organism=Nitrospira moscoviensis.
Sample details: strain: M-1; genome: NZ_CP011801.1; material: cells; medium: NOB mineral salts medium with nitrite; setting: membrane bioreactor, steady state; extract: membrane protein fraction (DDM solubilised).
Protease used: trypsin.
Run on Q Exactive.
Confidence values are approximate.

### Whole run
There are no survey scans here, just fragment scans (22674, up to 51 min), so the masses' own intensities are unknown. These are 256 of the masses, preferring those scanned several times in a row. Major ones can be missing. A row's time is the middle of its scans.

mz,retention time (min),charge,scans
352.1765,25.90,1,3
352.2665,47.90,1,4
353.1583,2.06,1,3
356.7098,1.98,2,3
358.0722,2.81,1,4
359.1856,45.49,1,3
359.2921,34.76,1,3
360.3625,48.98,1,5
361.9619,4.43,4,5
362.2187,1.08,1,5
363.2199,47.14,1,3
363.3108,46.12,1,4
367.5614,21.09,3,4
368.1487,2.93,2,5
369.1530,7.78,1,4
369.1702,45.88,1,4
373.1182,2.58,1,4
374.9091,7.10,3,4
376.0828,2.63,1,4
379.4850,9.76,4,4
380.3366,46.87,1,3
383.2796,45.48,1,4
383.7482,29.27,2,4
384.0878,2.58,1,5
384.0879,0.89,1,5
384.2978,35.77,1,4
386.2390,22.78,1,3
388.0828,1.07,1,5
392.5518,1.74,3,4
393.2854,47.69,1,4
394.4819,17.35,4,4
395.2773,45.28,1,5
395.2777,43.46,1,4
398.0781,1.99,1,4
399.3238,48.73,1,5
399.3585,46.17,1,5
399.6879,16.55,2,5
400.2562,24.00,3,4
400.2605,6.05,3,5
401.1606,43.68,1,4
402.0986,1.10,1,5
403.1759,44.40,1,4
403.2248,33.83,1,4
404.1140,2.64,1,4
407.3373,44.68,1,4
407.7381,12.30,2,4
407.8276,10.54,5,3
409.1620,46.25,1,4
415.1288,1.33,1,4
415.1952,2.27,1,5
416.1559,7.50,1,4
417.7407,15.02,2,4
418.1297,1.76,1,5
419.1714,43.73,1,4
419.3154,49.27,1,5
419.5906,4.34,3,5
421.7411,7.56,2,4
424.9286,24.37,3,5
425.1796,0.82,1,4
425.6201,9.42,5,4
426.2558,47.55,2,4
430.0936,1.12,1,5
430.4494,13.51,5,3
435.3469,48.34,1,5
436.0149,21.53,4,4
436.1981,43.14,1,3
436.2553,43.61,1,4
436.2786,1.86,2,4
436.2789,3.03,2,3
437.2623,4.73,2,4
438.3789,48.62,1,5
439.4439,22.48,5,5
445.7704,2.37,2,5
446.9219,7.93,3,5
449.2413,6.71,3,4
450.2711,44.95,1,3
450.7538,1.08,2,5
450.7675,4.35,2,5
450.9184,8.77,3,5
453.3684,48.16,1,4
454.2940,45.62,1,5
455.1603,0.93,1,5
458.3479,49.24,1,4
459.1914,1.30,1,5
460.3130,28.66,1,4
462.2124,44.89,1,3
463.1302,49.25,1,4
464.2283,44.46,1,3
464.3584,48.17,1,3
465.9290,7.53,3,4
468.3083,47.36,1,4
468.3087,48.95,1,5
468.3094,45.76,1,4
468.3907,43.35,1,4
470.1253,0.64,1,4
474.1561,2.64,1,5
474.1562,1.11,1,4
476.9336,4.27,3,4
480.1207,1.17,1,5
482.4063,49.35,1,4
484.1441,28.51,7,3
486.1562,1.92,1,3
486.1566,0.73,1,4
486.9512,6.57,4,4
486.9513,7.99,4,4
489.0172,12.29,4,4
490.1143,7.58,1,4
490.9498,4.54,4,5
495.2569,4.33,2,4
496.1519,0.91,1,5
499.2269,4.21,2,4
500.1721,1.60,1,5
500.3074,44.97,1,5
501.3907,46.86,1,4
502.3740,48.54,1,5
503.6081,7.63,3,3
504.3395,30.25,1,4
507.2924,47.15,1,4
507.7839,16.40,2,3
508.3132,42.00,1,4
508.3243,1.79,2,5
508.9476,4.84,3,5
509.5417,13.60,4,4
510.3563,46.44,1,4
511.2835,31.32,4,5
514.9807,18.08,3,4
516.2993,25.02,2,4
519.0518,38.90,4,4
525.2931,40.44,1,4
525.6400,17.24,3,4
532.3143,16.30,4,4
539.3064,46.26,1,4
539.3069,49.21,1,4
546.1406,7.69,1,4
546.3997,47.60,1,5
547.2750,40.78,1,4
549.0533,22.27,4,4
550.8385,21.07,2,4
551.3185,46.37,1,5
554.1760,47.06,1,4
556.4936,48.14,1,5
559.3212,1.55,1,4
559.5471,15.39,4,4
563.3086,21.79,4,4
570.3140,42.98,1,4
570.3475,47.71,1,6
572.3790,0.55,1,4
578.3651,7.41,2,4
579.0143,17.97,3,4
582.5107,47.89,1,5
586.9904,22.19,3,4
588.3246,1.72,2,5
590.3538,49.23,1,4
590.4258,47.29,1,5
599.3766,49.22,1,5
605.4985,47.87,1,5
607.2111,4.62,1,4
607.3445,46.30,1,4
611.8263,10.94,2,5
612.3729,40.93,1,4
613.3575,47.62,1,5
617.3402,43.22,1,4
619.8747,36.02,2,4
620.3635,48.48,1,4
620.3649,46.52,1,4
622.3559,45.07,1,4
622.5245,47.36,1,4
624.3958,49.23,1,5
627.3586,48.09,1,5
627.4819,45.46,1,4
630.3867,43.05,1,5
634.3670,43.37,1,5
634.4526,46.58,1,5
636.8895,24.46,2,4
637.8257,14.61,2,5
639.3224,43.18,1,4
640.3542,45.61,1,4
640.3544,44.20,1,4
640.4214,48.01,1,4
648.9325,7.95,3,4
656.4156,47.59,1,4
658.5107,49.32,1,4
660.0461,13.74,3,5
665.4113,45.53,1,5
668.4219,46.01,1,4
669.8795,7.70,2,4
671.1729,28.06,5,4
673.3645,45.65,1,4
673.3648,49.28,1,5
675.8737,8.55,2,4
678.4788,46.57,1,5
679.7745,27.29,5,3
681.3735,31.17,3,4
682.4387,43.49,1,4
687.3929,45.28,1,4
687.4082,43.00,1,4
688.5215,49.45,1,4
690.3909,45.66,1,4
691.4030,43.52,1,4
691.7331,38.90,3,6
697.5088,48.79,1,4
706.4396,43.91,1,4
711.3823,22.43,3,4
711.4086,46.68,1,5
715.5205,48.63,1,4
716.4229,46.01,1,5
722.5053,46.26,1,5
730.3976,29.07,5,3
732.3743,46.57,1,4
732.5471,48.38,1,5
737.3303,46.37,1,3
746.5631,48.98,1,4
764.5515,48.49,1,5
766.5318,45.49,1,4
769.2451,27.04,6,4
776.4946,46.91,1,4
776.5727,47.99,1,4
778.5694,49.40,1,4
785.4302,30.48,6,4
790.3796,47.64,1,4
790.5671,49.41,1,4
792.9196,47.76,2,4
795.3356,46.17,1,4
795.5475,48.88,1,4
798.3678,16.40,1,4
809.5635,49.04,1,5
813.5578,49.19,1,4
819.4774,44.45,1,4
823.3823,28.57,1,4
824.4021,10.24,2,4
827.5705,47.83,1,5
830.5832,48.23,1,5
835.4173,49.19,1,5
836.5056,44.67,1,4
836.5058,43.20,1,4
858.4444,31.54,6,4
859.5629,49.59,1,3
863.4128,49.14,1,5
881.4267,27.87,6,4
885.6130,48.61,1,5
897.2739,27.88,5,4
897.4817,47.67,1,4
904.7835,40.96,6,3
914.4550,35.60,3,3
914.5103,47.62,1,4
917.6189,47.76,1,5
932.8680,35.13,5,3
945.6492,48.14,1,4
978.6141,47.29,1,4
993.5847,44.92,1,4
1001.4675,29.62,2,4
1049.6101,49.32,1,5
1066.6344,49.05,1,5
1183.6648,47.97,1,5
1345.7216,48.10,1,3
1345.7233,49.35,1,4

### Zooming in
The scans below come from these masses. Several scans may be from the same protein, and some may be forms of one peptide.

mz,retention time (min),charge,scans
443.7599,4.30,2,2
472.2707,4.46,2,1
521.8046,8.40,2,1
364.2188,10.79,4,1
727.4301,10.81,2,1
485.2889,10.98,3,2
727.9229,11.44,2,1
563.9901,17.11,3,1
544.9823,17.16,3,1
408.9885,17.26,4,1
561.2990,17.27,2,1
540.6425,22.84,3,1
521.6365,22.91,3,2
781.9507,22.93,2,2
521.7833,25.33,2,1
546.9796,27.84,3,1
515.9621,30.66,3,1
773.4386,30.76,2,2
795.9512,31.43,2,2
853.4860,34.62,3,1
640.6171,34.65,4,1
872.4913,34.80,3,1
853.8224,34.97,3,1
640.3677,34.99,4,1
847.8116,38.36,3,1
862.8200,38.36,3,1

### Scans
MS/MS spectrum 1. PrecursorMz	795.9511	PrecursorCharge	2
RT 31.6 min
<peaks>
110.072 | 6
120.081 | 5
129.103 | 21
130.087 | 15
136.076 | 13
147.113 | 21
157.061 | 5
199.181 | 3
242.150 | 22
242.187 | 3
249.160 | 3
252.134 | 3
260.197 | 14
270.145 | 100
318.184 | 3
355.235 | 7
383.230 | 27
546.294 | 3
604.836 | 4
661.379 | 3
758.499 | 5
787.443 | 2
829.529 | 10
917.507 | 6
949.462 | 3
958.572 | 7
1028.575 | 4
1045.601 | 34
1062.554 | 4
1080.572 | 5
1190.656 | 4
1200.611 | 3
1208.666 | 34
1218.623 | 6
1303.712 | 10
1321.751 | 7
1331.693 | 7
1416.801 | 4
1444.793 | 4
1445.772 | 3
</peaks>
Plausible peptides:
  (+27.99)-QLLYSEAARASILK, probability 0.90
Source protein: Chaperonin GroEL (groEL, A0A0K2G9S5)
What each peak is: y1-H2O (129.103), y1-NH3 (130.087), imm Y (136.076), y1 (147.113), b1 (157.061), a2 (242.150), y2-H2O (242.187), b2-H2O (252.134), y2 (260.197), b2 (270.145), a3 (355.235), b3 (383.230), b4 (546.294), y11 2+ (604.836), y12 2+ (661.379), y8 (829.529), y9 (958.572), y10-NH3 (1028.575), y10 (1045.601), y11-H2O (1190.656), b11-H2O (1200.611), y11 (1208.666), b11 (1218.623), a12 (1303.712), y12 (1321.751), b12 (1331.693), b13 (1444.793)

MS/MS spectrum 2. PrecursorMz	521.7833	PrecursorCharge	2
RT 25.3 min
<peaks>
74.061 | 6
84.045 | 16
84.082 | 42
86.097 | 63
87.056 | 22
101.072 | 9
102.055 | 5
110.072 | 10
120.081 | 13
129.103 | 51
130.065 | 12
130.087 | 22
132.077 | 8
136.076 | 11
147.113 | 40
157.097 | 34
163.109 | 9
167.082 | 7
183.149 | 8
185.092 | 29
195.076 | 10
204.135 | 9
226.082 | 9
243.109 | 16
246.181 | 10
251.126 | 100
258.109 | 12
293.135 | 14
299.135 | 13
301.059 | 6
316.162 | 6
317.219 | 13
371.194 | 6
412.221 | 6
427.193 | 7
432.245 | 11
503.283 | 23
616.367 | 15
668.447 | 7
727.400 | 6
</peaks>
Plausible peptides:
  (+27.99)-GVNQLADAVK, probability 0.85
Source protein: Chaperonin GroEL (groEL, A0A0K2G9S5)
What each peak is: imm Q-NH3 (84.045), imm K-NH3 (84.082), imm L/I (86.097), imm N (87.056), imm Q (101.072), y1-H2O (129.103), y1-NH3 (130.087), y1 (147.113), a2 (157.097), b2-H2O (167.082), b2 (185.092), internal NQ (243.109), y2 (246.181), internal ADA (258.109), b3 (299.135), y3 (317.219), internal LADA (371.194), b4 (427.193), y4 (432.245), y5 (503.283), y6 (616.367), y7-NH3 (727.400)

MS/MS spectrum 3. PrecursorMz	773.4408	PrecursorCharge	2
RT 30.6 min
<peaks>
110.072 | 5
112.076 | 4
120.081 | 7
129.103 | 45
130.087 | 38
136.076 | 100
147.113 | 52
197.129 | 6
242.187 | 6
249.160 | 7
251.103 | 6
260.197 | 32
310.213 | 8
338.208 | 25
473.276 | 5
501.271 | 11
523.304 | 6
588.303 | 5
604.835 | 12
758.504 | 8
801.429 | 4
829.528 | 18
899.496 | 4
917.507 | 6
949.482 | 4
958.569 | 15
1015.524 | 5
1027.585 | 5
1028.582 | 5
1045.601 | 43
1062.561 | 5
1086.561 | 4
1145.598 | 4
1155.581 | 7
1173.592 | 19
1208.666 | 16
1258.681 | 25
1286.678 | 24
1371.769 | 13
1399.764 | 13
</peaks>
Against scan 1, the neutral mass is about 45.02 Da lighter. The peaks in common include that scan's y1, y2, y8, y9, y10, y11 and y11 2+. Moved by the same mass: that scan's b3 to 338.208, b4 to 501.271, b11 to 1173.592, b12 to 1286.678, b13 to 1399.764.
Plausible peptides:
  (-17.03)-QLLYSEAARASILK, probability 0.99
Source protein: Chaperonin GroEL (groEL, A0A0K2G9S5)
What each peak is: y1-H2O (129.103), y1-NH3 (130.087), imm Y (136.076), y1 (147.113), a2 (197.129), y2-H2O (242.187), internal YS (251.103), y2 (260.197), a3 (310.213), b3 (338.208), a4 (473.276), b4 (501.271), y10 2+ (523.304), b5 (588.303), y11 2+ (604.835), y8 (829.528), y9 (958.569), b9 (1015.524), y10-H2O (1027.585), y10-NH3 (1028.582), y10 (1045.601), b10 (1086.561), a11 (1145.598), b11-H2O (1155.581), b11 (1173.592), y11 (1208.666), a12 (1258.681), b12 (1286.678), a13 (1371.769), b13 (1399.764)

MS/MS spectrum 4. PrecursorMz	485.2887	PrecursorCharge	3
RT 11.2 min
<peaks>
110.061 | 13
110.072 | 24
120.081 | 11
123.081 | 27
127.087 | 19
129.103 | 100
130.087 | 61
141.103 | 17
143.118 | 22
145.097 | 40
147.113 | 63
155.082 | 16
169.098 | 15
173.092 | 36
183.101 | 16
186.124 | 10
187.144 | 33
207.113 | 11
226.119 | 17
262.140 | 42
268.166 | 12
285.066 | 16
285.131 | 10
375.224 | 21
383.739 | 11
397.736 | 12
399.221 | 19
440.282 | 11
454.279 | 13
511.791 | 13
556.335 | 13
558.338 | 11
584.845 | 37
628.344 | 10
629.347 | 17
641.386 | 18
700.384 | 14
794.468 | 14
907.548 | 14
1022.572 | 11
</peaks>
Plausible peptides:
  ATLGPKGRNAILDK, probability 0.90
Source protein: Chaperonin GroEL (groEL, A0A0K2G9S5)
What each peak is: y1-H2O (129.103), y1-NH3 (130.087), a2 (145.097), y1 (147.113), b2-H2O (155.082), b2 (173.092), internal KG (186.124), y2 (262.140), b3-H2O (268.166), y3 (375.224), y10 2+ (556.335), y11 2+ (584.845), y12 2+ (641.386)

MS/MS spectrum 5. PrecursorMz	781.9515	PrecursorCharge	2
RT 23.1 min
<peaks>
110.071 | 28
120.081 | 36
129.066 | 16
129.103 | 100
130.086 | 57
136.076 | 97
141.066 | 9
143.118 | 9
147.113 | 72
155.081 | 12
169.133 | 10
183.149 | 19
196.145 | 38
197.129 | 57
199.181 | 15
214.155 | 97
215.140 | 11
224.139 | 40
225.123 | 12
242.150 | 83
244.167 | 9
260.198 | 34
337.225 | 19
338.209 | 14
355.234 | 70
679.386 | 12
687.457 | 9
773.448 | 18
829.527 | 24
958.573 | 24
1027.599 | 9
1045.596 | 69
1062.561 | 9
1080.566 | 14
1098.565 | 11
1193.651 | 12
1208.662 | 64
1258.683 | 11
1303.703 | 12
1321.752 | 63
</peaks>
Relative to scan 3, this peptide measures about 17.02 Da heavier. Shared peaks include that scan's y1, y2, y8, y9, y10 and y11. Moved by the same mass: scan 3's b3 to 355.234, b12 to 1303.703.
Plausible peptides:
  QLLYSEAARASILK, probability 0.99
Source protein: Chaperonin GroEL (groEL, A0A0K2G9S5)
What each peak is: y1-H2O (129.103), y1-NH3 (130.086), imm Y (136.076), y1 (147.113), a2 (214.155), b2-H2O (224.139), b2-NH3 (225.123), b2 (242.150), y2 (260.198), b3-H2O (337.225), b3-NH3 (338.209), b3 (355.234), y6 (687.457), y8 (829.527), y9 (958.573), y10-H2O (1027.599), y10 (1045.596), y11 (1208.662), b12 (1303.703), y12 (1321.752)

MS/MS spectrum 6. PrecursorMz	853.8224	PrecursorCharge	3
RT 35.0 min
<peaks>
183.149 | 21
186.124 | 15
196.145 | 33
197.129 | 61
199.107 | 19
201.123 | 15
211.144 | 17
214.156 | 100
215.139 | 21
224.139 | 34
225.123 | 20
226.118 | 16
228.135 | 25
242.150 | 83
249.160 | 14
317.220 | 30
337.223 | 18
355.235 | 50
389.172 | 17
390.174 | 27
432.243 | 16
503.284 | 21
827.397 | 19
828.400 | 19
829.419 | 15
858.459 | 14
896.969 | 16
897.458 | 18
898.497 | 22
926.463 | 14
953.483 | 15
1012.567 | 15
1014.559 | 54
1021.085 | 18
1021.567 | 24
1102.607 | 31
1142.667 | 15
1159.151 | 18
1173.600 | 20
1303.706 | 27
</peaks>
Plausible peptides:
  QLLYSEAARASILKGVNQLADAVK as its M+1 isotope, probability 0.90
Source protein: Chaperonin GroEL (groEL, A0A0K2G9S5)
What each peak is: internal KG (186.124), internal SI (201.123), a2 (214.156), b2-H2O (224.139), b2-NH3 (225.123), b2 (242.150), y3 (317.220), b3-H2O (337.223), b3 (355.235), y4 (432.243), y5 (503.284), y20-NH3 2+ (1012.567), y10 (1014.559), y20 2+ (1021.085), y21 2+ (1102.607), y11 (1142.667), y22 2+ (1159.151), b11-NH3 (1173.600), b12 (1303.706)

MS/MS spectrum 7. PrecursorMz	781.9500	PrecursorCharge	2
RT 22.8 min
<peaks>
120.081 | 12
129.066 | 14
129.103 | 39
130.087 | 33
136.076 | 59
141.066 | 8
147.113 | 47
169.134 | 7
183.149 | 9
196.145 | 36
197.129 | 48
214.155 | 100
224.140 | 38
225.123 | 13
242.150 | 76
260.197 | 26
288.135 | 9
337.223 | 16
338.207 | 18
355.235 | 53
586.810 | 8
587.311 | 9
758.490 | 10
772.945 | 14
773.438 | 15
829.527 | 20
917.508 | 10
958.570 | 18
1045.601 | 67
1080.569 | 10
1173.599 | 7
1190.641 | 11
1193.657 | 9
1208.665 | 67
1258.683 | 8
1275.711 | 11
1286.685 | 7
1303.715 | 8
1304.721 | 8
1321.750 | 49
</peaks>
Same precursor as scan 5 and at about the same time. Recurring here: that scan's b12, y1, y2, y8, y9, y10, y11 and y12.
Plausible peptides:
  QLLYSEAARASILK, probability 0.99
Source protein: Chaperonin GroEL (groEL, A0A0K2G9S5)
What each peak is: y1-H2O (129.103), y1-NH3 (130.087), imm Y (136.076), y1 (147.113), a2 (214.155), b2-H2O (224.140), b2-NH3 (225.123), b2 (242.150), y2 (260.197), b3-H2O (337.223), b3-NH3 (338.207), b3 (355.235), b11-H2O 2+ (586.810), b11-H2O 2+ iso1 (587.311), y7 (758.490), parent-H2O 2+ (772.945), parent-NH3 2+ (773.438), y8 (829.527), y9 (958.570), y10 (1045.601), b11-NH3 (1173.599), y11 (1208.665), a12 (1275.711), b12-NH3 (1286.685), b12 (1303.715), y12-NH3 (1304.721), y12 (1321.750)

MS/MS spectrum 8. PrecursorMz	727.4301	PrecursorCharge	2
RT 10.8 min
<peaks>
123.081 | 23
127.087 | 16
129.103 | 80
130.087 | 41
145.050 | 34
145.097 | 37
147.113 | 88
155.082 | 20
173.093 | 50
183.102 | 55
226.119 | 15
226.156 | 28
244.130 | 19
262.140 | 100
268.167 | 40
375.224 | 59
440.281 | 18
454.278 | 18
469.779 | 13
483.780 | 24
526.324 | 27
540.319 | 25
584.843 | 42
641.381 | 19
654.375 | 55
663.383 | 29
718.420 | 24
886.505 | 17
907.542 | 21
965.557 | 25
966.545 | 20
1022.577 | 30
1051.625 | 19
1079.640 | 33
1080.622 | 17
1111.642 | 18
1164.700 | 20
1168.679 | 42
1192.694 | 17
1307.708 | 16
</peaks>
Same neutral mass as scan 4, at another charge and at about the same time. Shared peaks include that scan's b2, y1, y2, y3, y11 2+ and y12 2+.
Plausible peptides:
  ATLGPKGRNAILDK, probability 0.99
Source protein: Chaperonin GroEL (groEL, A0A0K2G9S5)
What each peak is: y1-H2O (129.103), y1-NH3 (130.087), a2 (145.097), y1 (147.113), b2-H2O (155.082), b2 (173.093), internal PK (226.156), y2-H2O (244.130), y2 (262.140), b3-H2O (268.167), y3 (375.224), b10 2+ (483.780), b11 2+ (540.319), y11 2+ (584.843), y12 2+ (641.381), b13 2+ (654.375), parent-H2O 2+ (718.420), y8 (886.505), b10 (966.545), b11 (1079.640), y10 (1111.642), y11 (1168.679)

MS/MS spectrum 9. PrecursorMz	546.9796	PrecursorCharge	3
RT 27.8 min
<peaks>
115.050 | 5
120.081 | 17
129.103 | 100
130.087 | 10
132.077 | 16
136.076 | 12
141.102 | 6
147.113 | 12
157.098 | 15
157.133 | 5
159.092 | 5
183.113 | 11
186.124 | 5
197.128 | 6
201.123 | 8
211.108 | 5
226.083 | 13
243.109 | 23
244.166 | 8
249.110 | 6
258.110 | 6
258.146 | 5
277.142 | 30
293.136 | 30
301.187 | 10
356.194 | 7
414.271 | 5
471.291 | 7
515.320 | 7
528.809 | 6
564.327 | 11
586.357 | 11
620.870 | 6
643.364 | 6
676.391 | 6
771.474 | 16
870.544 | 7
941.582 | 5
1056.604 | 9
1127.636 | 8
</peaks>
Plausible peptides:
  GVNQLADAVK(+57.02)ATLGPK, probability 0.90
Source protein: Chaperonin GroEL (groEL, A0A0K2G9S5)
What each peak is: a2 (129.103), y1-NH3 (130.087), y1 (147.113), b2 (157.098), internal NQ (243.109), y2 (244.166), internal ADA (258.110), y3 (301.187), internal NQL (356.194), y4 (414.271), y9 2+ (471.291), y5 (515.320), y10 2+ (528.809), y11 2+ (564.327), y6 (586.357), y12 2+ (620.870), y13-NH3 2+ (676.391), y7 (771.474), y8 (870.544), y9 (941.582), y10 (1056.604), y11 (1127.636)

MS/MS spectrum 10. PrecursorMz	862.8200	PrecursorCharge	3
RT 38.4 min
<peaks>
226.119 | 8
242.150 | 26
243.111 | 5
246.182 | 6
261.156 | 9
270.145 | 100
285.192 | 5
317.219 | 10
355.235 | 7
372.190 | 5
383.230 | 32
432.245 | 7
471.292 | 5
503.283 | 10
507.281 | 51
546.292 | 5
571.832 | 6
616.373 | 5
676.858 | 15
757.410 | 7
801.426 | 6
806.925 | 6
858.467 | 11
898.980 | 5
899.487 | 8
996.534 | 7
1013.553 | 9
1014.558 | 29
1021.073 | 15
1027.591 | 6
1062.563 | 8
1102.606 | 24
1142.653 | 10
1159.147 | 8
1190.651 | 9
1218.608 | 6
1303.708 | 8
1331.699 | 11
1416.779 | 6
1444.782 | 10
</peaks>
Relative to scan 1, the neutral mass is about 995.55 Da heavier. Recurring here: that scan's b2, b3, b4, b11, b12 and b13. Moved by the same mass, divided by the ion's charge: scan 1's y1 to 1142.653 (y11 here), y11 2+ to 1102.606 (y21 2+ here), y12 2+ to 1159.147 (y22 2+ here).
Plausible peptides:
  (+27.99)-QLLYSEAARASILKGVNQLADAVK, probability 0.90
Source protein: Chaperonin GroEL (groEL, A0A0K2G9S5)
What each peak is: a2 (242.150), internal NQ (243.111), y2 (246.182), b2 (270.145), internal KGV (285.192), y3 (317.219), a3 (355.235), b3 (383.230), y4 (432.245), y5 (503.283), b4 (546.292), y11 2+ (571.832), y6 (616.373), y8 (858.467), y10 (1014.558), y20 2+ (1021.073), y21 2+ (1102.606), y11 (1142.653), y22 2+ (1159.147), b11 (1218.608), a12 (1303.708), b12 (1331.699), a13 (1416.779), b13 (1444.782)

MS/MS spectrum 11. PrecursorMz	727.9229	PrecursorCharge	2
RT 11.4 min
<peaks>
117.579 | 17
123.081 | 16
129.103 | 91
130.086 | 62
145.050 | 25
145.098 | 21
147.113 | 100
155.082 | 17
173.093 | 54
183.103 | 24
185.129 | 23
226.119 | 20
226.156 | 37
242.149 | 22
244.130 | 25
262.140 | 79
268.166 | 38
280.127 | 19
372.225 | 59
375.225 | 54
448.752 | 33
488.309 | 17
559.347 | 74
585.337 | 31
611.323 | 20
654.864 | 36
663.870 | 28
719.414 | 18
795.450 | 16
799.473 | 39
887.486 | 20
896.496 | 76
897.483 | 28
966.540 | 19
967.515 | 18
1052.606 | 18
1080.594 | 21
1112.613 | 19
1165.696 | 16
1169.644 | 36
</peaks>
Compared with scan 8, this peptide measures about 0.99 Da heavier. Recurring here: that scan's b2, y1, y2 and y3. Shifted by that mass, divided by the ion's charge: that scan's b13 2+ to 654.864, y8 to 887.486, y11 2+ to 585.337.
Plausible peptides:
  ATLGPKGRN(+0.98)AILDK, probability 0.95
Source protein: Chaperonin GroEL (groEL, A0A0K2G9S5)
What each peak is: y1-H2O (129.103), y1-NH3 (130.086), a2 (145.098), y1 (147.113), b2-H2O (155.082), b2 (173.093), internal AI (185.129), internal PK (226.156), y2-H2O (244.130), y2 (262.140), b3-H2O (268.166), y3 (375.225), b9 2+ (448.752), y4 (488.309), y5 (559.347), y11 2+ (585.337), b13 2+ (654.864), parent-NH3 2+ (719.414), y8 (887.486), b9 (896.496)

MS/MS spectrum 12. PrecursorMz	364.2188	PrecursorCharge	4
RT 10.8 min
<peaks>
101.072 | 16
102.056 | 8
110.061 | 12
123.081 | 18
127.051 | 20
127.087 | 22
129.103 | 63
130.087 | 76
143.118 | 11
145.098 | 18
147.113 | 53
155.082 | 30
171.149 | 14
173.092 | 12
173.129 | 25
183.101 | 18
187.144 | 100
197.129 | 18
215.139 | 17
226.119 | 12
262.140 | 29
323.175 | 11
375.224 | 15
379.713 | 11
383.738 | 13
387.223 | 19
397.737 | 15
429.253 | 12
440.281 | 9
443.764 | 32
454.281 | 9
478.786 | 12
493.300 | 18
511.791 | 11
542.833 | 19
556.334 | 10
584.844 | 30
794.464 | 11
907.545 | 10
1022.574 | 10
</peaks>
Same neutral mass as scan 8, in a different charge state and at about the same time. The peaks in common include scan 8's b2, y1, y2, y3 and y11 2+.
Plausible peptides:
  ATLGPKGRNAILDK, probability 0.99
Source protein: Chaperonin GroEL (groEL, A0A0K2G9S5)
What each peak is: y1-H2O (129.103), y1-NH3 (130.087), a2 (145.098), y1 (147.113), b2-H2O (155.082), b2 (173.092), y2 (262.140), y3 (375.224), y8 2+ (443.764), y10 2+ (556.334), y11 2+ (584.844)

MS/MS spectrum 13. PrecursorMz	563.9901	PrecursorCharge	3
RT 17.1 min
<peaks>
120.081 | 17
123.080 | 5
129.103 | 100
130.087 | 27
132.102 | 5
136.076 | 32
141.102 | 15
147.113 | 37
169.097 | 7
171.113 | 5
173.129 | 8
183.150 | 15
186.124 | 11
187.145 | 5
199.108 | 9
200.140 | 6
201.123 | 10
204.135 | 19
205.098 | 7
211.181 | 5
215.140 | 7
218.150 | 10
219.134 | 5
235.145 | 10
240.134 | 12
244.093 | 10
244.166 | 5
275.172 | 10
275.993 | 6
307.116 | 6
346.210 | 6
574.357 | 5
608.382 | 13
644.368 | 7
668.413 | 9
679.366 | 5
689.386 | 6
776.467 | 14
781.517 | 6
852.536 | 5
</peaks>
Plausible peptides:
  K(+57.02)FGAPTITKDGVTVAK, probability 0.25
  (+57.02)-KFGAPTITKDGVTVAK, probability 0.10
Source protein: Chaperonin GroEL (groEL, A0A0K2G9S5), if the peptide is right
What each peak is, assuming the first: imm F (120.081), y1-H2O (129.103), y1-NH3 (130.087), y1 (147.113), y2-H2O (200.140), y2-NH3 (201.123), y2 (218.150), y6 (574.357), y7 (689.386)

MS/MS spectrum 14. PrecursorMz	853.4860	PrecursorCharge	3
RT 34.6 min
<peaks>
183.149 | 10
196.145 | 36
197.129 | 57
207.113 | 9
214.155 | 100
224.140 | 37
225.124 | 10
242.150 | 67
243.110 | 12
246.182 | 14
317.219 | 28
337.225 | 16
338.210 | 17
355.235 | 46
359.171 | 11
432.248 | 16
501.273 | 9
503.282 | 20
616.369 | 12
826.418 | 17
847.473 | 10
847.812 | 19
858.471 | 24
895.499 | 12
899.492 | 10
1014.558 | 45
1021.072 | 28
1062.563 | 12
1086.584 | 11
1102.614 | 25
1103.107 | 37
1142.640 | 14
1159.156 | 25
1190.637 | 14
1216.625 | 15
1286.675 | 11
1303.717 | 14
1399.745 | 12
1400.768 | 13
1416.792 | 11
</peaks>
Relative to scan 10, the neutral mass is about 28.00 Da lighter. Shared peaks include that scan's y5, y6, y8, y10, y11, y20 2+, y21 2+ and y22 2+. Moved by the same mass: that scan's b2 to 242.150, b3 to 355.235, b12 to 1303.717, b13 to 1416.792.
Plausible peptides:
  QLLYSEAARASILKGVNQLADAVK, probability 0.99
Source protein: Chaperonin GroEL (groEL, A0A0K2G9S5)
What each peak is: a2 (214.155), b2-H2O (224.140), b2-NH3 (225.124), b2 (242.150), internal NQ (243.110), y2 (246.182), y3 (317.219), b3-H2O (337.225), b3-NH3 (338.210), b3 (355.235), y4 (432.248), b4-NH3 (501.273), y5 (503.282), y6 (616.369), parent-H2O 3+ (847.473), parent-NH3 3+ (847.812), y8 (858.471), b17-NH3 2+ (899.492), y10 (1014.558), y20 2+ (1021.072), y21 2+ (1102.614), y21 2+ iso1 (1103.107), y11 (1142.640), y22 2+ (1159.156), b11 (1190.637), b12-NH3 (1286.675), b12 (1303.717), b13-NH3 (1399.745), b13 (1416.792)

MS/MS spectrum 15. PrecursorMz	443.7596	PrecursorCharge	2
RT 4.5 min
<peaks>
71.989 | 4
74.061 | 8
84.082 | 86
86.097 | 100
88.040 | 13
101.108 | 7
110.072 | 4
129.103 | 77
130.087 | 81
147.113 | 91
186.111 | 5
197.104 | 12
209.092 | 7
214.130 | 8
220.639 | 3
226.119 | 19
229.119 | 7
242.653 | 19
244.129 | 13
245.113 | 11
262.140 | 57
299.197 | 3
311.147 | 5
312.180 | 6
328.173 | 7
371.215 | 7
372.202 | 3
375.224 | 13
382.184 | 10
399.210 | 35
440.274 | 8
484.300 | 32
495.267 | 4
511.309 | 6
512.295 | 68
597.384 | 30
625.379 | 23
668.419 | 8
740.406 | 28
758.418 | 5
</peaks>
Relative to scan 4, this peptide measures about 567.34 Da lighter. Recurring here: scan 4's y1, y2 and y3.
Plausible peptides:
  GRNAILDK, probability 0.99
Source protein: Chaperonin GroEL (groEL, A0A0K2G9S5)
What each peak is: imm K-NH3 (84.082), imm L/I (86.097), imm D (88.040), imm K (101.108), y1-H2O (129.103), y1-NH3 (130.087), y1 (147.113), b2-NH3 (197.104), b2 (214.130), internal LD (229.119), y2-H2O (244.129), y2-NH3 (245.113), y2 (262.140), b3-NH3 (311.147), b3 (328.173), a4 (371.215), y3 (375.224), b4-NH3 (382.184), b4 (399.210), a5 (484.300), b5-NH3 (495.267), b5 (512.295), a6 (597.384), b6 (625.379), b7 (740.406)

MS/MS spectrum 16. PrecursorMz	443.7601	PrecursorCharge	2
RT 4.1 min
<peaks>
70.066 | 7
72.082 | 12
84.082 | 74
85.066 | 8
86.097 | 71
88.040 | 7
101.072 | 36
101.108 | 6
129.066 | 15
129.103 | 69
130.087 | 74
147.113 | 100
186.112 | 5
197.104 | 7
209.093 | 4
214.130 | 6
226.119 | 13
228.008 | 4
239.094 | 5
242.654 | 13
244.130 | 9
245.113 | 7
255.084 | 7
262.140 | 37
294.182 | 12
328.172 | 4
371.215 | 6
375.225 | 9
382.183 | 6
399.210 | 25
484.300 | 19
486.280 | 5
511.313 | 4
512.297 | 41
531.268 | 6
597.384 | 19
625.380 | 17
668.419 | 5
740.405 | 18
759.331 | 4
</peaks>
The same precursor as scan 15 and at about the same time. The peaks in common include scan 15's b3, b4, b5, b6, b7, y1, y2 and y3.
Plausible peptides:
  GRNAILDK, probability 0.99
Source protein: Chaperonin GroEL (groEL, A0A0K2G9S5)
What each peak is: imm K-NH3 (84.082), imm L/I (86.097), imm D (88.040), imm K (101.108), y1-H2O (129.103), y1-NH3 (130.087), y1 (147.113), b2-NH3 (197.104), b2 (214.130), y2-H2O (244.130), y2-NH3 (245.113), y2 (262.140), b3 (328.172), a4 (371.215), y3 (375.225), b4-NH3 (382.183), b4 (399.210), a5 (484.300), b5 (512.297), a6 (597.384), b6 (625.380), b7 (740.405)

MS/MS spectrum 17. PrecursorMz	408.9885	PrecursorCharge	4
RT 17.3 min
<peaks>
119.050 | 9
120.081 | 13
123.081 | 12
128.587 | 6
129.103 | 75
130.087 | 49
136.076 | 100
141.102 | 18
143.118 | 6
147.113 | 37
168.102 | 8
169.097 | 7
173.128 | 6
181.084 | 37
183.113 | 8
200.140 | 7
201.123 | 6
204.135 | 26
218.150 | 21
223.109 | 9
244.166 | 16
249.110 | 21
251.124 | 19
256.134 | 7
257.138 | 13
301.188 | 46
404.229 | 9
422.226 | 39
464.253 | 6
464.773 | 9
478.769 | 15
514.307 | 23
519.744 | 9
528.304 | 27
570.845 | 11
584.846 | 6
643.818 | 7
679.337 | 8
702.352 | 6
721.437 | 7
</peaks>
Plausible peptides:
  KFGAPTITKDGVTVAK, probability 0.60
Source protein: Chaperonin GroEL (groEL, A0A0K2G9S5), if the peptide is right
What each peak is: imm F (120.081), y1-H2O (129.103), y1-NH3 (130.087), y1 (147.113), y2-H2O (200.140), y2-NH3 (201.123), y2 (218.150), b4 (404.229)

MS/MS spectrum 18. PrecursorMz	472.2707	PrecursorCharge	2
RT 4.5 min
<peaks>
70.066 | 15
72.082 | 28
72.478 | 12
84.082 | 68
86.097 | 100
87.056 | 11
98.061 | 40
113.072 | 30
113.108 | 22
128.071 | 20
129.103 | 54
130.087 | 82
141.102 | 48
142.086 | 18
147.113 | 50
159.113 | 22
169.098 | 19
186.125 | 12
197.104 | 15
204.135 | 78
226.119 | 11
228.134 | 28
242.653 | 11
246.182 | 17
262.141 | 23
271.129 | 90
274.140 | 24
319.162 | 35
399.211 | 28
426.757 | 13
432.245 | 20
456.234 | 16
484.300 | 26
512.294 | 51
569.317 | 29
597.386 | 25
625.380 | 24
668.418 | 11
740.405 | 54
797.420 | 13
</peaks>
Against scan 16, the neutral mass is about 57.02 Da heavier. The peaks in common include that scan's b4, b5, b6 and y1. Moved by the same mass: that scan's b7 to 797.420, y2 to 319.162, y3 to 432.245.
Plausible peptides:
  GRNAILD(+57.02)K, probability 0.75
Source protein: Chaperonin GroEL (groEL, A0A0K2G9S5), if the peptide is right
What each peak is: imm K-NH3 (84.082), imm L/I (86.097), imm N (87.056), y1-H2O (129.103), y1-NH3 (130.087), y1 (147.113), b2-NH3 (197.104), y2 (319.162), b4 (399.211), y3 (432.245), a5 (484.300), b5 (512.294), a6 (597.386), b6 (625.380), b7 (797.420)

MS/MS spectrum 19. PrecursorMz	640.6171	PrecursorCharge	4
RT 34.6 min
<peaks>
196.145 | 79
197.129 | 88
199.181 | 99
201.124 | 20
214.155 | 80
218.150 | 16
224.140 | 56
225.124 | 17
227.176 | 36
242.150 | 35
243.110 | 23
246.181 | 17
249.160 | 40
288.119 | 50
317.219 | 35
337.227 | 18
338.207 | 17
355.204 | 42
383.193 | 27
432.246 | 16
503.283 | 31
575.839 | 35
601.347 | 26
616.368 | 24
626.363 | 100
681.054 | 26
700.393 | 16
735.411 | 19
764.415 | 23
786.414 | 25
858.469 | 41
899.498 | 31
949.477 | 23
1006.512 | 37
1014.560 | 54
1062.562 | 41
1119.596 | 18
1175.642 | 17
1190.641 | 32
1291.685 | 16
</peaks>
Plausible peptides:
  QLLYSEAARASILKGVNQLADAVK as its M+1 isotope, probability 0.90
Source protein: Chaperonin GroEL (groEL, A0A0K2G9S5)
What each peak is: a2 (214.155), b2-H2O (224.140), b2-NH3 (225.124), b2 (242.150), y2 (246.181), internal SEA (288.119), y3 (317.219), b3-H2O (337.227), b3-NH3 (338.207), y4 (432.246), y5 (503.283), y6 (616.368), y20 3+ (681.054), y21 3+ (735.411), y8 (858.469), b17-NH3 2+ (899.498), y10 (1014.560)

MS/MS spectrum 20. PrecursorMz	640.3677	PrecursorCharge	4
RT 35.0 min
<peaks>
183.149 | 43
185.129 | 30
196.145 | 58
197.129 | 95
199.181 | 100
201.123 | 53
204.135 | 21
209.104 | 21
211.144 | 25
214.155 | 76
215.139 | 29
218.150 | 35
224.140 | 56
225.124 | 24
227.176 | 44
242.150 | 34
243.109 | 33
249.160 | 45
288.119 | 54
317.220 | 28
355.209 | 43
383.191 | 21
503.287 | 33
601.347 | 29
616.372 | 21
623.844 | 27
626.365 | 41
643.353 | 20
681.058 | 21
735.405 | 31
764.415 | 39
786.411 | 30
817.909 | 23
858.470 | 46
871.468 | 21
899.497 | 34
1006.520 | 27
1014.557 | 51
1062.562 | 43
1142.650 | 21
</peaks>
The same neutral mass as scan 14, at another charge and at about the same time. Shared peaks include scan 14's b2, y3, y5, y6, y8, y10 and y11.
Plausible peptides:
  QLLYSEAARASILKGVNQLADAVK, probability 0.90
Source protein: Chaperonin GroEL (groEL, A0A0K2G9S5)
What each peak is: a2 (214.155), b2-H2O (224.140), b2-NH3 (225.124), b2 (242.150), internal SEA (288.119), y3 (317.220), y5 (503.287), y6 (616.372), b12-H2O 2+ (643.353), y20 3+ (681.058), y21 3+ (735.405), y8 (858.470), b17-NH3 2+ (899.497), y10 (1014.557), y11 (1142.650)

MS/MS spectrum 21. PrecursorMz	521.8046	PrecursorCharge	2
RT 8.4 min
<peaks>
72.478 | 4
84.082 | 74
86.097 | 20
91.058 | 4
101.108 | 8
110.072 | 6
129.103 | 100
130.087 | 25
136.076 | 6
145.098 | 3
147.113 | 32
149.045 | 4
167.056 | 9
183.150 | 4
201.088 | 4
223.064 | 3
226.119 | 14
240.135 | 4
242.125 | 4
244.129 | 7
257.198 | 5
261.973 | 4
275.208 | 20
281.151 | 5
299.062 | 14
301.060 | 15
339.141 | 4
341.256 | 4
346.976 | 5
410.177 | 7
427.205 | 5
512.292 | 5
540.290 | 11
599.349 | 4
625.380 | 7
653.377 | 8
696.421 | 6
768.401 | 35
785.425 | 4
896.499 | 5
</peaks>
Plausible peptides:
  (+27.99)-GRNAILDKK, probability 0.80
Source protein: Chaperonin GroEL (groEL, A0A0K2G9S5), if the peptide is right
What each peak is: imm K-NH3 (84.082), imm L/I (86.097), imm K (101.108), y1-H2O (129.103), y1-NH3 (130.087), y1 (147.113), b2 (242.125), y2-H2O (257.198), y2 (275.208), b3-NH3 (339.141), b4-NH3 (410.177), b4 (427.205), a5 (512.292), b5 (540.290), a6 (625.380), b6 (653.377), b7 (768.401), b8 (896.499)

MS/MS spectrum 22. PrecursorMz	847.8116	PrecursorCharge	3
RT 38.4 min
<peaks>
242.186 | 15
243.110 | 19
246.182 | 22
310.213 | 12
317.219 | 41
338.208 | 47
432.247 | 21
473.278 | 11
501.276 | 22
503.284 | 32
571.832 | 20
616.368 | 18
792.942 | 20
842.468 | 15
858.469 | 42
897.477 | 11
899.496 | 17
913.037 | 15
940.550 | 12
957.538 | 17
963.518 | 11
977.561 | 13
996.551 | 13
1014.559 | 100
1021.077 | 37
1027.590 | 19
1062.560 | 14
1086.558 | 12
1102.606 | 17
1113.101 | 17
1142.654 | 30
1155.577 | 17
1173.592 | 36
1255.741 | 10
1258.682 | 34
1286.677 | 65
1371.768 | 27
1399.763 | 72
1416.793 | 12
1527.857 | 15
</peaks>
Relative to scan 14, the neutral mass is about 17.02 Da lighter. The peaks in common include scan 14's y4, y5, y6, y8, y10, y11, y20 2+ and y21 2+. Moved by the same mass: scan 14's b3 to 338.208, b11 to 1173.592, b12 to 1286.677, b13 to 1399.763.
Plausible peptides:
  (-17.03)-QLLYSEAARASILKGVNQLADAVK, probability 0.99
Source protein: Chaperonin GroEL (groEL, A0A0K2G9S5)
What each peak is: internal LK (242.186), internal NQ (243.110), y2 (246.182), a3 (310.213), y3 (317.219), b3 (338.208), y4 (432.247), a4 (473.278), b4 (501.276), y5 (503.284), y11 2+ (571.832), y6 (616.368), b15 2+ (792.942), y8 (858.469), b17 2+ (899.496), y18 2+ (913.037), y9 (957.538), y19 2+ (977.561), y10-H2O (996.551), y10 (1014.559), y20 2+ (1021.077), b10 (1086.558), y21 2+ (1102.606), b21 2+ (1113.101), y11 (1142.654), b11-H2O (1155.577), b11 (1173.592), y12 (1255.741), a12 (1258.682), b12 (1286.677), a13 (1371.768), b13 (1399.763), b14 (1527.857)

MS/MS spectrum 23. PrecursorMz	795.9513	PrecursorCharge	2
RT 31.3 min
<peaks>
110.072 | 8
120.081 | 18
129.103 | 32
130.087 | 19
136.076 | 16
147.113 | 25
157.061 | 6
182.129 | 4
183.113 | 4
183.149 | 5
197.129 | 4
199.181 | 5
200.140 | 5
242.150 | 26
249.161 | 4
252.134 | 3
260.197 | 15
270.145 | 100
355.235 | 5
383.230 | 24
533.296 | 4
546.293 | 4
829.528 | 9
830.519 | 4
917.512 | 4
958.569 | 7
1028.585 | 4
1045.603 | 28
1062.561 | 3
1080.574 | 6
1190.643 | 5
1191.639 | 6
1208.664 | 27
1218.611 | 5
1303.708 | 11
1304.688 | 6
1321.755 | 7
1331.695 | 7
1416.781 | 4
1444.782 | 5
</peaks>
Same precursor as scan 1 and at about the same time. Shared peaks include scan 1's b13, y1, y2, y8, y9, y10, y11 and y12.
Plausible peptides:
  (+27.99)-QLLYSEAARASILK, probability 0.90
Source protein: Chaperonin GroEL (groEL, A0A0K2G9S5)
What each peak is: y1-H2O (129.103), y1-NH3 (130.087), imm Y (136.076), y1 (147.113), b1 (157.061), a2 (242.150), b2-H2O (252.134), y2 (260.197), b2 (270.145), a3 (355.235), b3 (383.230), b4 (546.293), y8 (829.528), y9 (958.569), y10-NH3 (1028.585), y10 (1045.603), y11-NH3 (1191.639), y11 (1208.664), b11 (1218.611), a12 (1303.708), y12 (1321.755), b12 (1331.695), a13 (1416.781), b13 (1444.782)

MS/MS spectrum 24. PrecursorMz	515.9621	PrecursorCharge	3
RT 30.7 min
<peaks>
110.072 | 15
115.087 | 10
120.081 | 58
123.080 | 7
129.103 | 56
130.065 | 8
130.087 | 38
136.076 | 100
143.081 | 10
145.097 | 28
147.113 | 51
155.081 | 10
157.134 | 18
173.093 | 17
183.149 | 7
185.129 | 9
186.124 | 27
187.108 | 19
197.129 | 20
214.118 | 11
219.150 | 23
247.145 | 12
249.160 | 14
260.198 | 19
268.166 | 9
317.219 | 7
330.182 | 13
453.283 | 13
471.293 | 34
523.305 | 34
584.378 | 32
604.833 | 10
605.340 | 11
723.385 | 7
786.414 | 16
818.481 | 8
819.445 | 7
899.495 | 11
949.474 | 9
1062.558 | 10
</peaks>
The same neutral mass as scan 3, in a different charge state and at about the same time. Recurring here: scan 3's y1, y2, y10 2+ and y11 2+.
Plausible peptides:
  (-17.03)-QLLYSEAARASILK, probability 0.90
Source protein: Chaperonin GroEL (groEL, A0A0K2G9S5)
What each peak is: y1-H2O (129.103), y1-NH3 (130.087), imm Y (136.076), y1 (147.113), a2 (197.129), y2 (260.198), y10 2+ (523.305), y11 2+ (604.833), y11 2+ iso1 (605.340)

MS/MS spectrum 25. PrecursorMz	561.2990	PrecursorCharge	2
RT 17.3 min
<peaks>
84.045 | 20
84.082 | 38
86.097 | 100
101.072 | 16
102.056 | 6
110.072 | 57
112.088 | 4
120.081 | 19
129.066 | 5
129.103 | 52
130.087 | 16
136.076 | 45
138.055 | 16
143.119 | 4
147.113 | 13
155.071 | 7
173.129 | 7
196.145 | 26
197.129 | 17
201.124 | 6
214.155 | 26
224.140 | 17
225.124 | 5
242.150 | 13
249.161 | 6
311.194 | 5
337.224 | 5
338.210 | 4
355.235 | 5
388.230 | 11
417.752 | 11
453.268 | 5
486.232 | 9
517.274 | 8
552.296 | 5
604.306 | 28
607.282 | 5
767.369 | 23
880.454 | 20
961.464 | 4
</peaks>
Against scan 7, the neutral mass is about 441.30 Da lighter. Shared peaks include scan 7's b2 and b3. Moved by the same mass: that scan's y8 to 388.230 (y4 here), y9 to 517.274 (y5 here), y10 to 604.306 (y6 here), y11 to 767.369 (y7 here), y12 to 880.454 (y8 here).
Plausible peptides:
  QLLYSEAARA, probability 0.90
Source protein: Chaperonin GroEL (groEL, A0A0K2G9S5)
What each peak is: imm E-H2O (84.045), imm L/I (86.097), a1 (101.072), imm E (102.056), imm R-NH3 (112.088), imm Y (136.076), a2 (214.155), b2-H2O (224.140), b2-NH3 (225.124), b2 (242.150), b3-H2O (337.224), b3-NH3 (338.210), b3 (355.235), y4 (388.230), y5 (517.274), parent-H2O 2+ (552.296), y6 (604.306), y7 (767.369), y8 (880.454)

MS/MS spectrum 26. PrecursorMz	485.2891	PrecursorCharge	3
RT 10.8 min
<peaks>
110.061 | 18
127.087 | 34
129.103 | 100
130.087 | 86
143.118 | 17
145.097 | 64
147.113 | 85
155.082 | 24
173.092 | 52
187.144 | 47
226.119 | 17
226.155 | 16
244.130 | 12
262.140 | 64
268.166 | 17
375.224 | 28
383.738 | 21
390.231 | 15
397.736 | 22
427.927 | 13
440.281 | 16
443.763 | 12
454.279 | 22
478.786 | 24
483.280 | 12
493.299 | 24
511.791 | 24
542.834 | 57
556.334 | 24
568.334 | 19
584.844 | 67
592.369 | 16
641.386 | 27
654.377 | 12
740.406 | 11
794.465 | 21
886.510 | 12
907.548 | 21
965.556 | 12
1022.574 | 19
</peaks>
The same neutral mass as scan 8, at another charge and at about the same time. Shared peaks include scan 8's b2, b13 2+, y1, y2, y3, y8, y11 2+ and y12 2+.
Plausible peptides:
  ATLGPKGRNAILDK, probability 0.99
Source protein: Chaperonin GroEL (groEL, A0A0K2G9S5)
What each peak is: y1-H2O (129.103), y1-NH3 (130.087), a2 (145.097), y1 (147.113), b2-H2O (155.082), b2 (173.092), internal PK (226.155), y2-H2O (244.130), y2 (262.140), b3-H2O (268.166), y3 (375.224), y11 3+ (390.231), y12 3+ (427.927), y8 2+ (443.763), y10 2+ (556.334), y11 2+ (584.844), y12 2+ (641.386), b13 2+ (654.377), y8 (886.510)

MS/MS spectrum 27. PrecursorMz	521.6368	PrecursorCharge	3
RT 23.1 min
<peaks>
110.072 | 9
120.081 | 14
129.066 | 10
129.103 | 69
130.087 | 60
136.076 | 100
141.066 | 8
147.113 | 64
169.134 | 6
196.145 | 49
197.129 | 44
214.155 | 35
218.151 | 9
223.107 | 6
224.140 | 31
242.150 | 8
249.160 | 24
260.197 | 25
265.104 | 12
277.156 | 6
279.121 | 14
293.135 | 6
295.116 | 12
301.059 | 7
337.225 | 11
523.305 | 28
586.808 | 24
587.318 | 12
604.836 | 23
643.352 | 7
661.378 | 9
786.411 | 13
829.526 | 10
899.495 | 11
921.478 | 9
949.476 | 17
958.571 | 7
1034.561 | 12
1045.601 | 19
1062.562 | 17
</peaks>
Same neutral mass as scan 5, in a different charge state and at about the same time. The peaks in common include scan 5's b2, y1, y2, y8, y9 and y10.
Plausible peptides:
  QLLYSEAARASILK, probability 0.99
Source protein: Chaperonin GroEL (groEL, A0A0K2G9S5)
What each peak is: y1-H2O (129.103), y1-NH3 (130.087), imm Y (136.076), y1 (147.113), a2 (214.155), b2-H2O (224.140), b2 (242.150), internal LY-CO (249.160), y2 (260.197), internal LY (277.156), b3-H2O (337.225), y10 2+ (523.305), b11-H2O 2+ (586.808), b5-H2O (587.318), y11 2+ (604.836), b12-H2O 2+ (643.352), y12 2+ (661.378), y8 (829.526), y9 (958.571), y10 (1045.601)

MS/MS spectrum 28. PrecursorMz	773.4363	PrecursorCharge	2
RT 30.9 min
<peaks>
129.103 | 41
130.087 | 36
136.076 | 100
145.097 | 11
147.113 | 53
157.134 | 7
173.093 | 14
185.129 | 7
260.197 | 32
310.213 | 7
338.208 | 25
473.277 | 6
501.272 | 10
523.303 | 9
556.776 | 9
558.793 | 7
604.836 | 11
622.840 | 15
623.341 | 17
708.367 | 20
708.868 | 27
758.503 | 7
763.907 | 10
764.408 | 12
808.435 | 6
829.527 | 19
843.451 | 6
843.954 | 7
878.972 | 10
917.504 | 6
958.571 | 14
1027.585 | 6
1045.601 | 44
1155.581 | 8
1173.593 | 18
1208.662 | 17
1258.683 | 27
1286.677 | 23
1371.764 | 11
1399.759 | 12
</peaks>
The same neutral mass as scan 24, at another charge and at about the same time. Recurring here: scan 24's y1, y2, y10 2+ and y11 2+.
Plausible peptides:
  (-17.03)-QLLYSEAARASILK, probability 0.99
Source protein: Chaperonin GroEL (groEL, A0A0K2G9S5)
What each peak is: y1-H2O (129.103), y1-NH3 (130.087), imm Y (136.076), y1 (147.113), y2 (260.197), a3 (310.213), b3 (338.208), a4 (473.277), b4 (501.272), y10 2+ (523.303), y11 2+ (604.836), y8 (829.527), y9 (958.571), y10-H2O (1027.585), y10 (1045.601), b11-H2O (1155.581), b11 (1173.593), y11 (1208.662), a12 (1258.683), b12 (1286.677), a13 (1371.764), b13 (1399.759)

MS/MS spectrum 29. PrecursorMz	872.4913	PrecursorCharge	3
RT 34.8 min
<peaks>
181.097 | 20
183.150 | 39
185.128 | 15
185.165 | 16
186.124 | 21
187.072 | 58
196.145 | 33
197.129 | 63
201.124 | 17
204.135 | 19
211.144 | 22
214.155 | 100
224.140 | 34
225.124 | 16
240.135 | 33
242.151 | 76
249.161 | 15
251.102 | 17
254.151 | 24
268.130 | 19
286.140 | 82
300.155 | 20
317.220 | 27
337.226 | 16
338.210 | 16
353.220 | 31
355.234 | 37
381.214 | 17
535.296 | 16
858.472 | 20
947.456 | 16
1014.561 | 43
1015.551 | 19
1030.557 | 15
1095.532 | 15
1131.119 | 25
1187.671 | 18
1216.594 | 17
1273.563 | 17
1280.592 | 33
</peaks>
Plausible peptides:
  QLLYSEAARASILK(+57.02)GVNQLADAVK, probability 0.30
  QLLYSE(+57.02)AARASILKGVNQLADAVK, probability 0.10
Source protein: Chaperonin GroEL (groEL, A0A0K2G9S5), if the peptide is right
What each peak is, assuming the first: a2 (214.155), b2-H2O (224.140), b2-NH3 (225.124), b2 (242.151), internal DAV (286.140), internal LAD (300.155), y3 (317.220), b3-H2O (337.226), b3-NH3 (338.210), b3 (355.234), y8 (858.472), y10 (1014.561), y21 2+ (1131.119), y22 2+ (1187.671)

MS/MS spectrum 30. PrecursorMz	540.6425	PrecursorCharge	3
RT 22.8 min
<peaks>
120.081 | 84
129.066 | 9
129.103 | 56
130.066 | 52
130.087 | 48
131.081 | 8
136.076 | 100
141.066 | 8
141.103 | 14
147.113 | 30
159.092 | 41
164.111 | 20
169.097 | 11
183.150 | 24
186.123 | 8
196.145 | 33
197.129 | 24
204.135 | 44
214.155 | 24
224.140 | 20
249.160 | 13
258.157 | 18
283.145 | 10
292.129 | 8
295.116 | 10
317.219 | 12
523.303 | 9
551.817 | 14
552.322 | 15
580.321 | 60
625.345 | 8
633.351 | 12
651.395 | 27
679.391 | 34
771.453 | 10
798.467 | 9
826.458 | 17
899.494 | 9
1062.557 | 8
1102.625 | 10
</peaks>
Plausible peptides: unassigned

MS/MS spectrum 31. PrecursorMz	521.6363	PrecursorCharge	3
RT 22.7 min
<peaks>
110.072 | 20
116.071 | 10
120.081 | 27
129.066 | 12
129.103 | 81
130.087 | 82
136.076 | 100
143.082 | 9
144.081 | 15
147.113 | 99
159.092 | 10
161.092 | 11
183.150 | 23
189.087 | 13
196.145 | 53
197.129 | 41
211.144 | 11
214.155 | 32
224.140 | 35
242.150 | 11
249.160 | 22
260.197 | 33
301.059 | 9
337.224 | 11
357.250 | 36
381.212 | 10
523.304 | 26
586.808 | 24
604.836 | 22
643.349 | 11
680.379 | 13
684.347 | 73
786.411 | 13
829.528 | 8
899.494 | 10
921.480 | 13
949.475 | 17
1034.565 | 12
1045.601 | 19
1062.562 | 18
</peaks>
The same neutral mass as scan 5, at another charge and at about the same time. Shared peaks include that scan's b2, y1, y2, y8 and y10.
Plausible peptides:
  QLLYSEAARASILK, probability 0.90
Source protein: Chaperonin GroEL (groEL, A0A0K2G9S5)
What each peak is: y1-H2O (129.103), y1-NH3 (130.087), imm Y (136.076), internal AA (143.082), y1 (147.113), a2 (214.155), b2-H2O (224.140), b2 (242.150), y2 (260.197), b3-H2O (337.224), y10 2+ (523.304), b11-H2O 2+ (586.808), y11 2+ (604.836), b12-H2O 2+ (643.349), y8 (829.528), y10 (1045.601)

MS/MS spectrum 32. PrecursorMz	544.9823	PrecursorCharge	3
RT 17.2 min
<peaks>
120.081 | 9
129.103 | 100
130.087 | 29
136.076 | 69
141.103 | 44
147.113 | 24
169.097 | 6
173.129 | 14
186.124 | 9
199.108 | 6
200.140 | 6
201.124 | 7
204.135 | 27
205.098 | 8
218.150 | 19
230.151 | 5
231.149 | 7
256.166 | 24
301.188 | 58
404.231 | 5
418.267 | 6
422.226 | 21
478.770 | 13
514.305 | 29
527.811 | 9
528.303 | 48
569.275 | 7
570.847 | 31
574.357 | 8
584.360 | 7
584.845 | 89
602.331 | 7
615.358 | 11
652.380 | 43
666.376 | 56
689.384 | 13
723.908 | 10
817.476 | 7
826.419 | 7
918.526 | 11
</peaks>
Plausible peptides:
  KFGAPTITKDGVTVAK, probability 0.99
Source protein: Chaperonin GroEL (groEL, A0A0K2G9S5)
What each peak is: imm F (120.081), y1-H2O (129.103), y1-NH3 (130.087), y1 (147.113), y2-H2O (200.140), y2-NH3 (201.124), y2 (218.150), b4 (404.231), y4 (418.267), y6 (574.357), b6 (602.331), y12 2+ (615.358), y7 (689.384), y8 (817.476), y9 (918.526)

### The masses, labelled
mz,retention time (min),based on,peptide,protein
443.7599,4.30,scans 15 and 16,GRNAILDK,groEL
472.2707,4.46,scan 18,GRNAILD(+57.02)K (uncertain),"groEL, if the peptide is right"
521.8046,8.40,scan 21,(+27.99)-GRNAILDKK (uncertain),"groEL, if the peptide is right"
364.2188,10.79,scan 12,ATLGPKGRNAILDK,groEL
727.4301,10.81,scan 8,ATLGPKGRNAILDK,groEL
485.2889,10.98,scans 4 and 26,ATLGPKGRNAILDK,groEL
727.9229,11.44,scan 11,ATLGPKGRN(+0.98)AILDK,groEL
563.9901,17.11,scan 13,K(+57.02)FGAPTITKDGVTVAK (only a guess),"groEL, if the peptide is right"
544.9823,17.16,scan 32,KFGAPTITKDGVTVAK,groEL
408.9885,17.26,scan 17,KFGAPTITKDGVTVAK (uncertain),"groEL, if the peptide is right"
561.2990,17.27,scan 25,QLLYSEAARA,groEL
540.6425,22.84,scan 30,not assigned,-
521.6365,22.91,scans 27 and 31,QLLYSEAARASILK,groEL
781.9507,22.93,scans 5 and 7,QLLYSEAARASILK,groEL
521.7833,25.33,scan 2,(+27.99)-GVNQLADAVK,groEL
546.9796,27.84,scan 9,GVNQLADAVK(+57.02)ATLGPK,groEL
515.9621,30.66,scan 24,(-17.03)-QLLYSEAARASILK,groEL
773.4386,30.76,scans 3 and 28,(-17.03)-QLLYSEAARASILK,groEL
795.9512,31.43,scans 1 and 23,(+27.99)-QLLYSEAARASILK,groEL
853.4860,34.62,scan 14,QLLYSEAARASILKGVNQLADAVK,groEL
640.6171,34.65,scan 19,QLLYSEAARASILKGVNQLADAVK as its M+1 isotope,groEL
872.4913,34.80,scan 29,QLLYSEAARASILK(+57.02)GVNQLADAVK (only a guess),"groEL, if the peptide is right"
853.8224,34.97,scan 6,QLLYSEAARASILKGVNQLADAVK as its M+1 isotope,groEL
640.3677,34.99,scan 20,QLLYSEAARASILKGVNQLADAVK,groEL
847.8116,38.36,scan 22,(-17.03)-QLLYSEAARASILKGVNQLADAVK,groEL
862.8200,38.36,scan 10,(+27.99)-QLLYSEAARASILKGVNQLADAVK,groEL

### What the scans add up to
- Scans 1, 2, 3, 4, 5, 6, 7, 8, 9, 10, 11, 12, 14, 15, 16, 19, 20, 22, 23, 24, 25, 26, 27, 28, 31 and 32: 8 peptides of Chaperonin GroEL (groEL, A0A0K2G9S5). These scans cover residues 4-57 of its 545 residues. Scans 13, 17, 18, 21 and 29 may belong here too.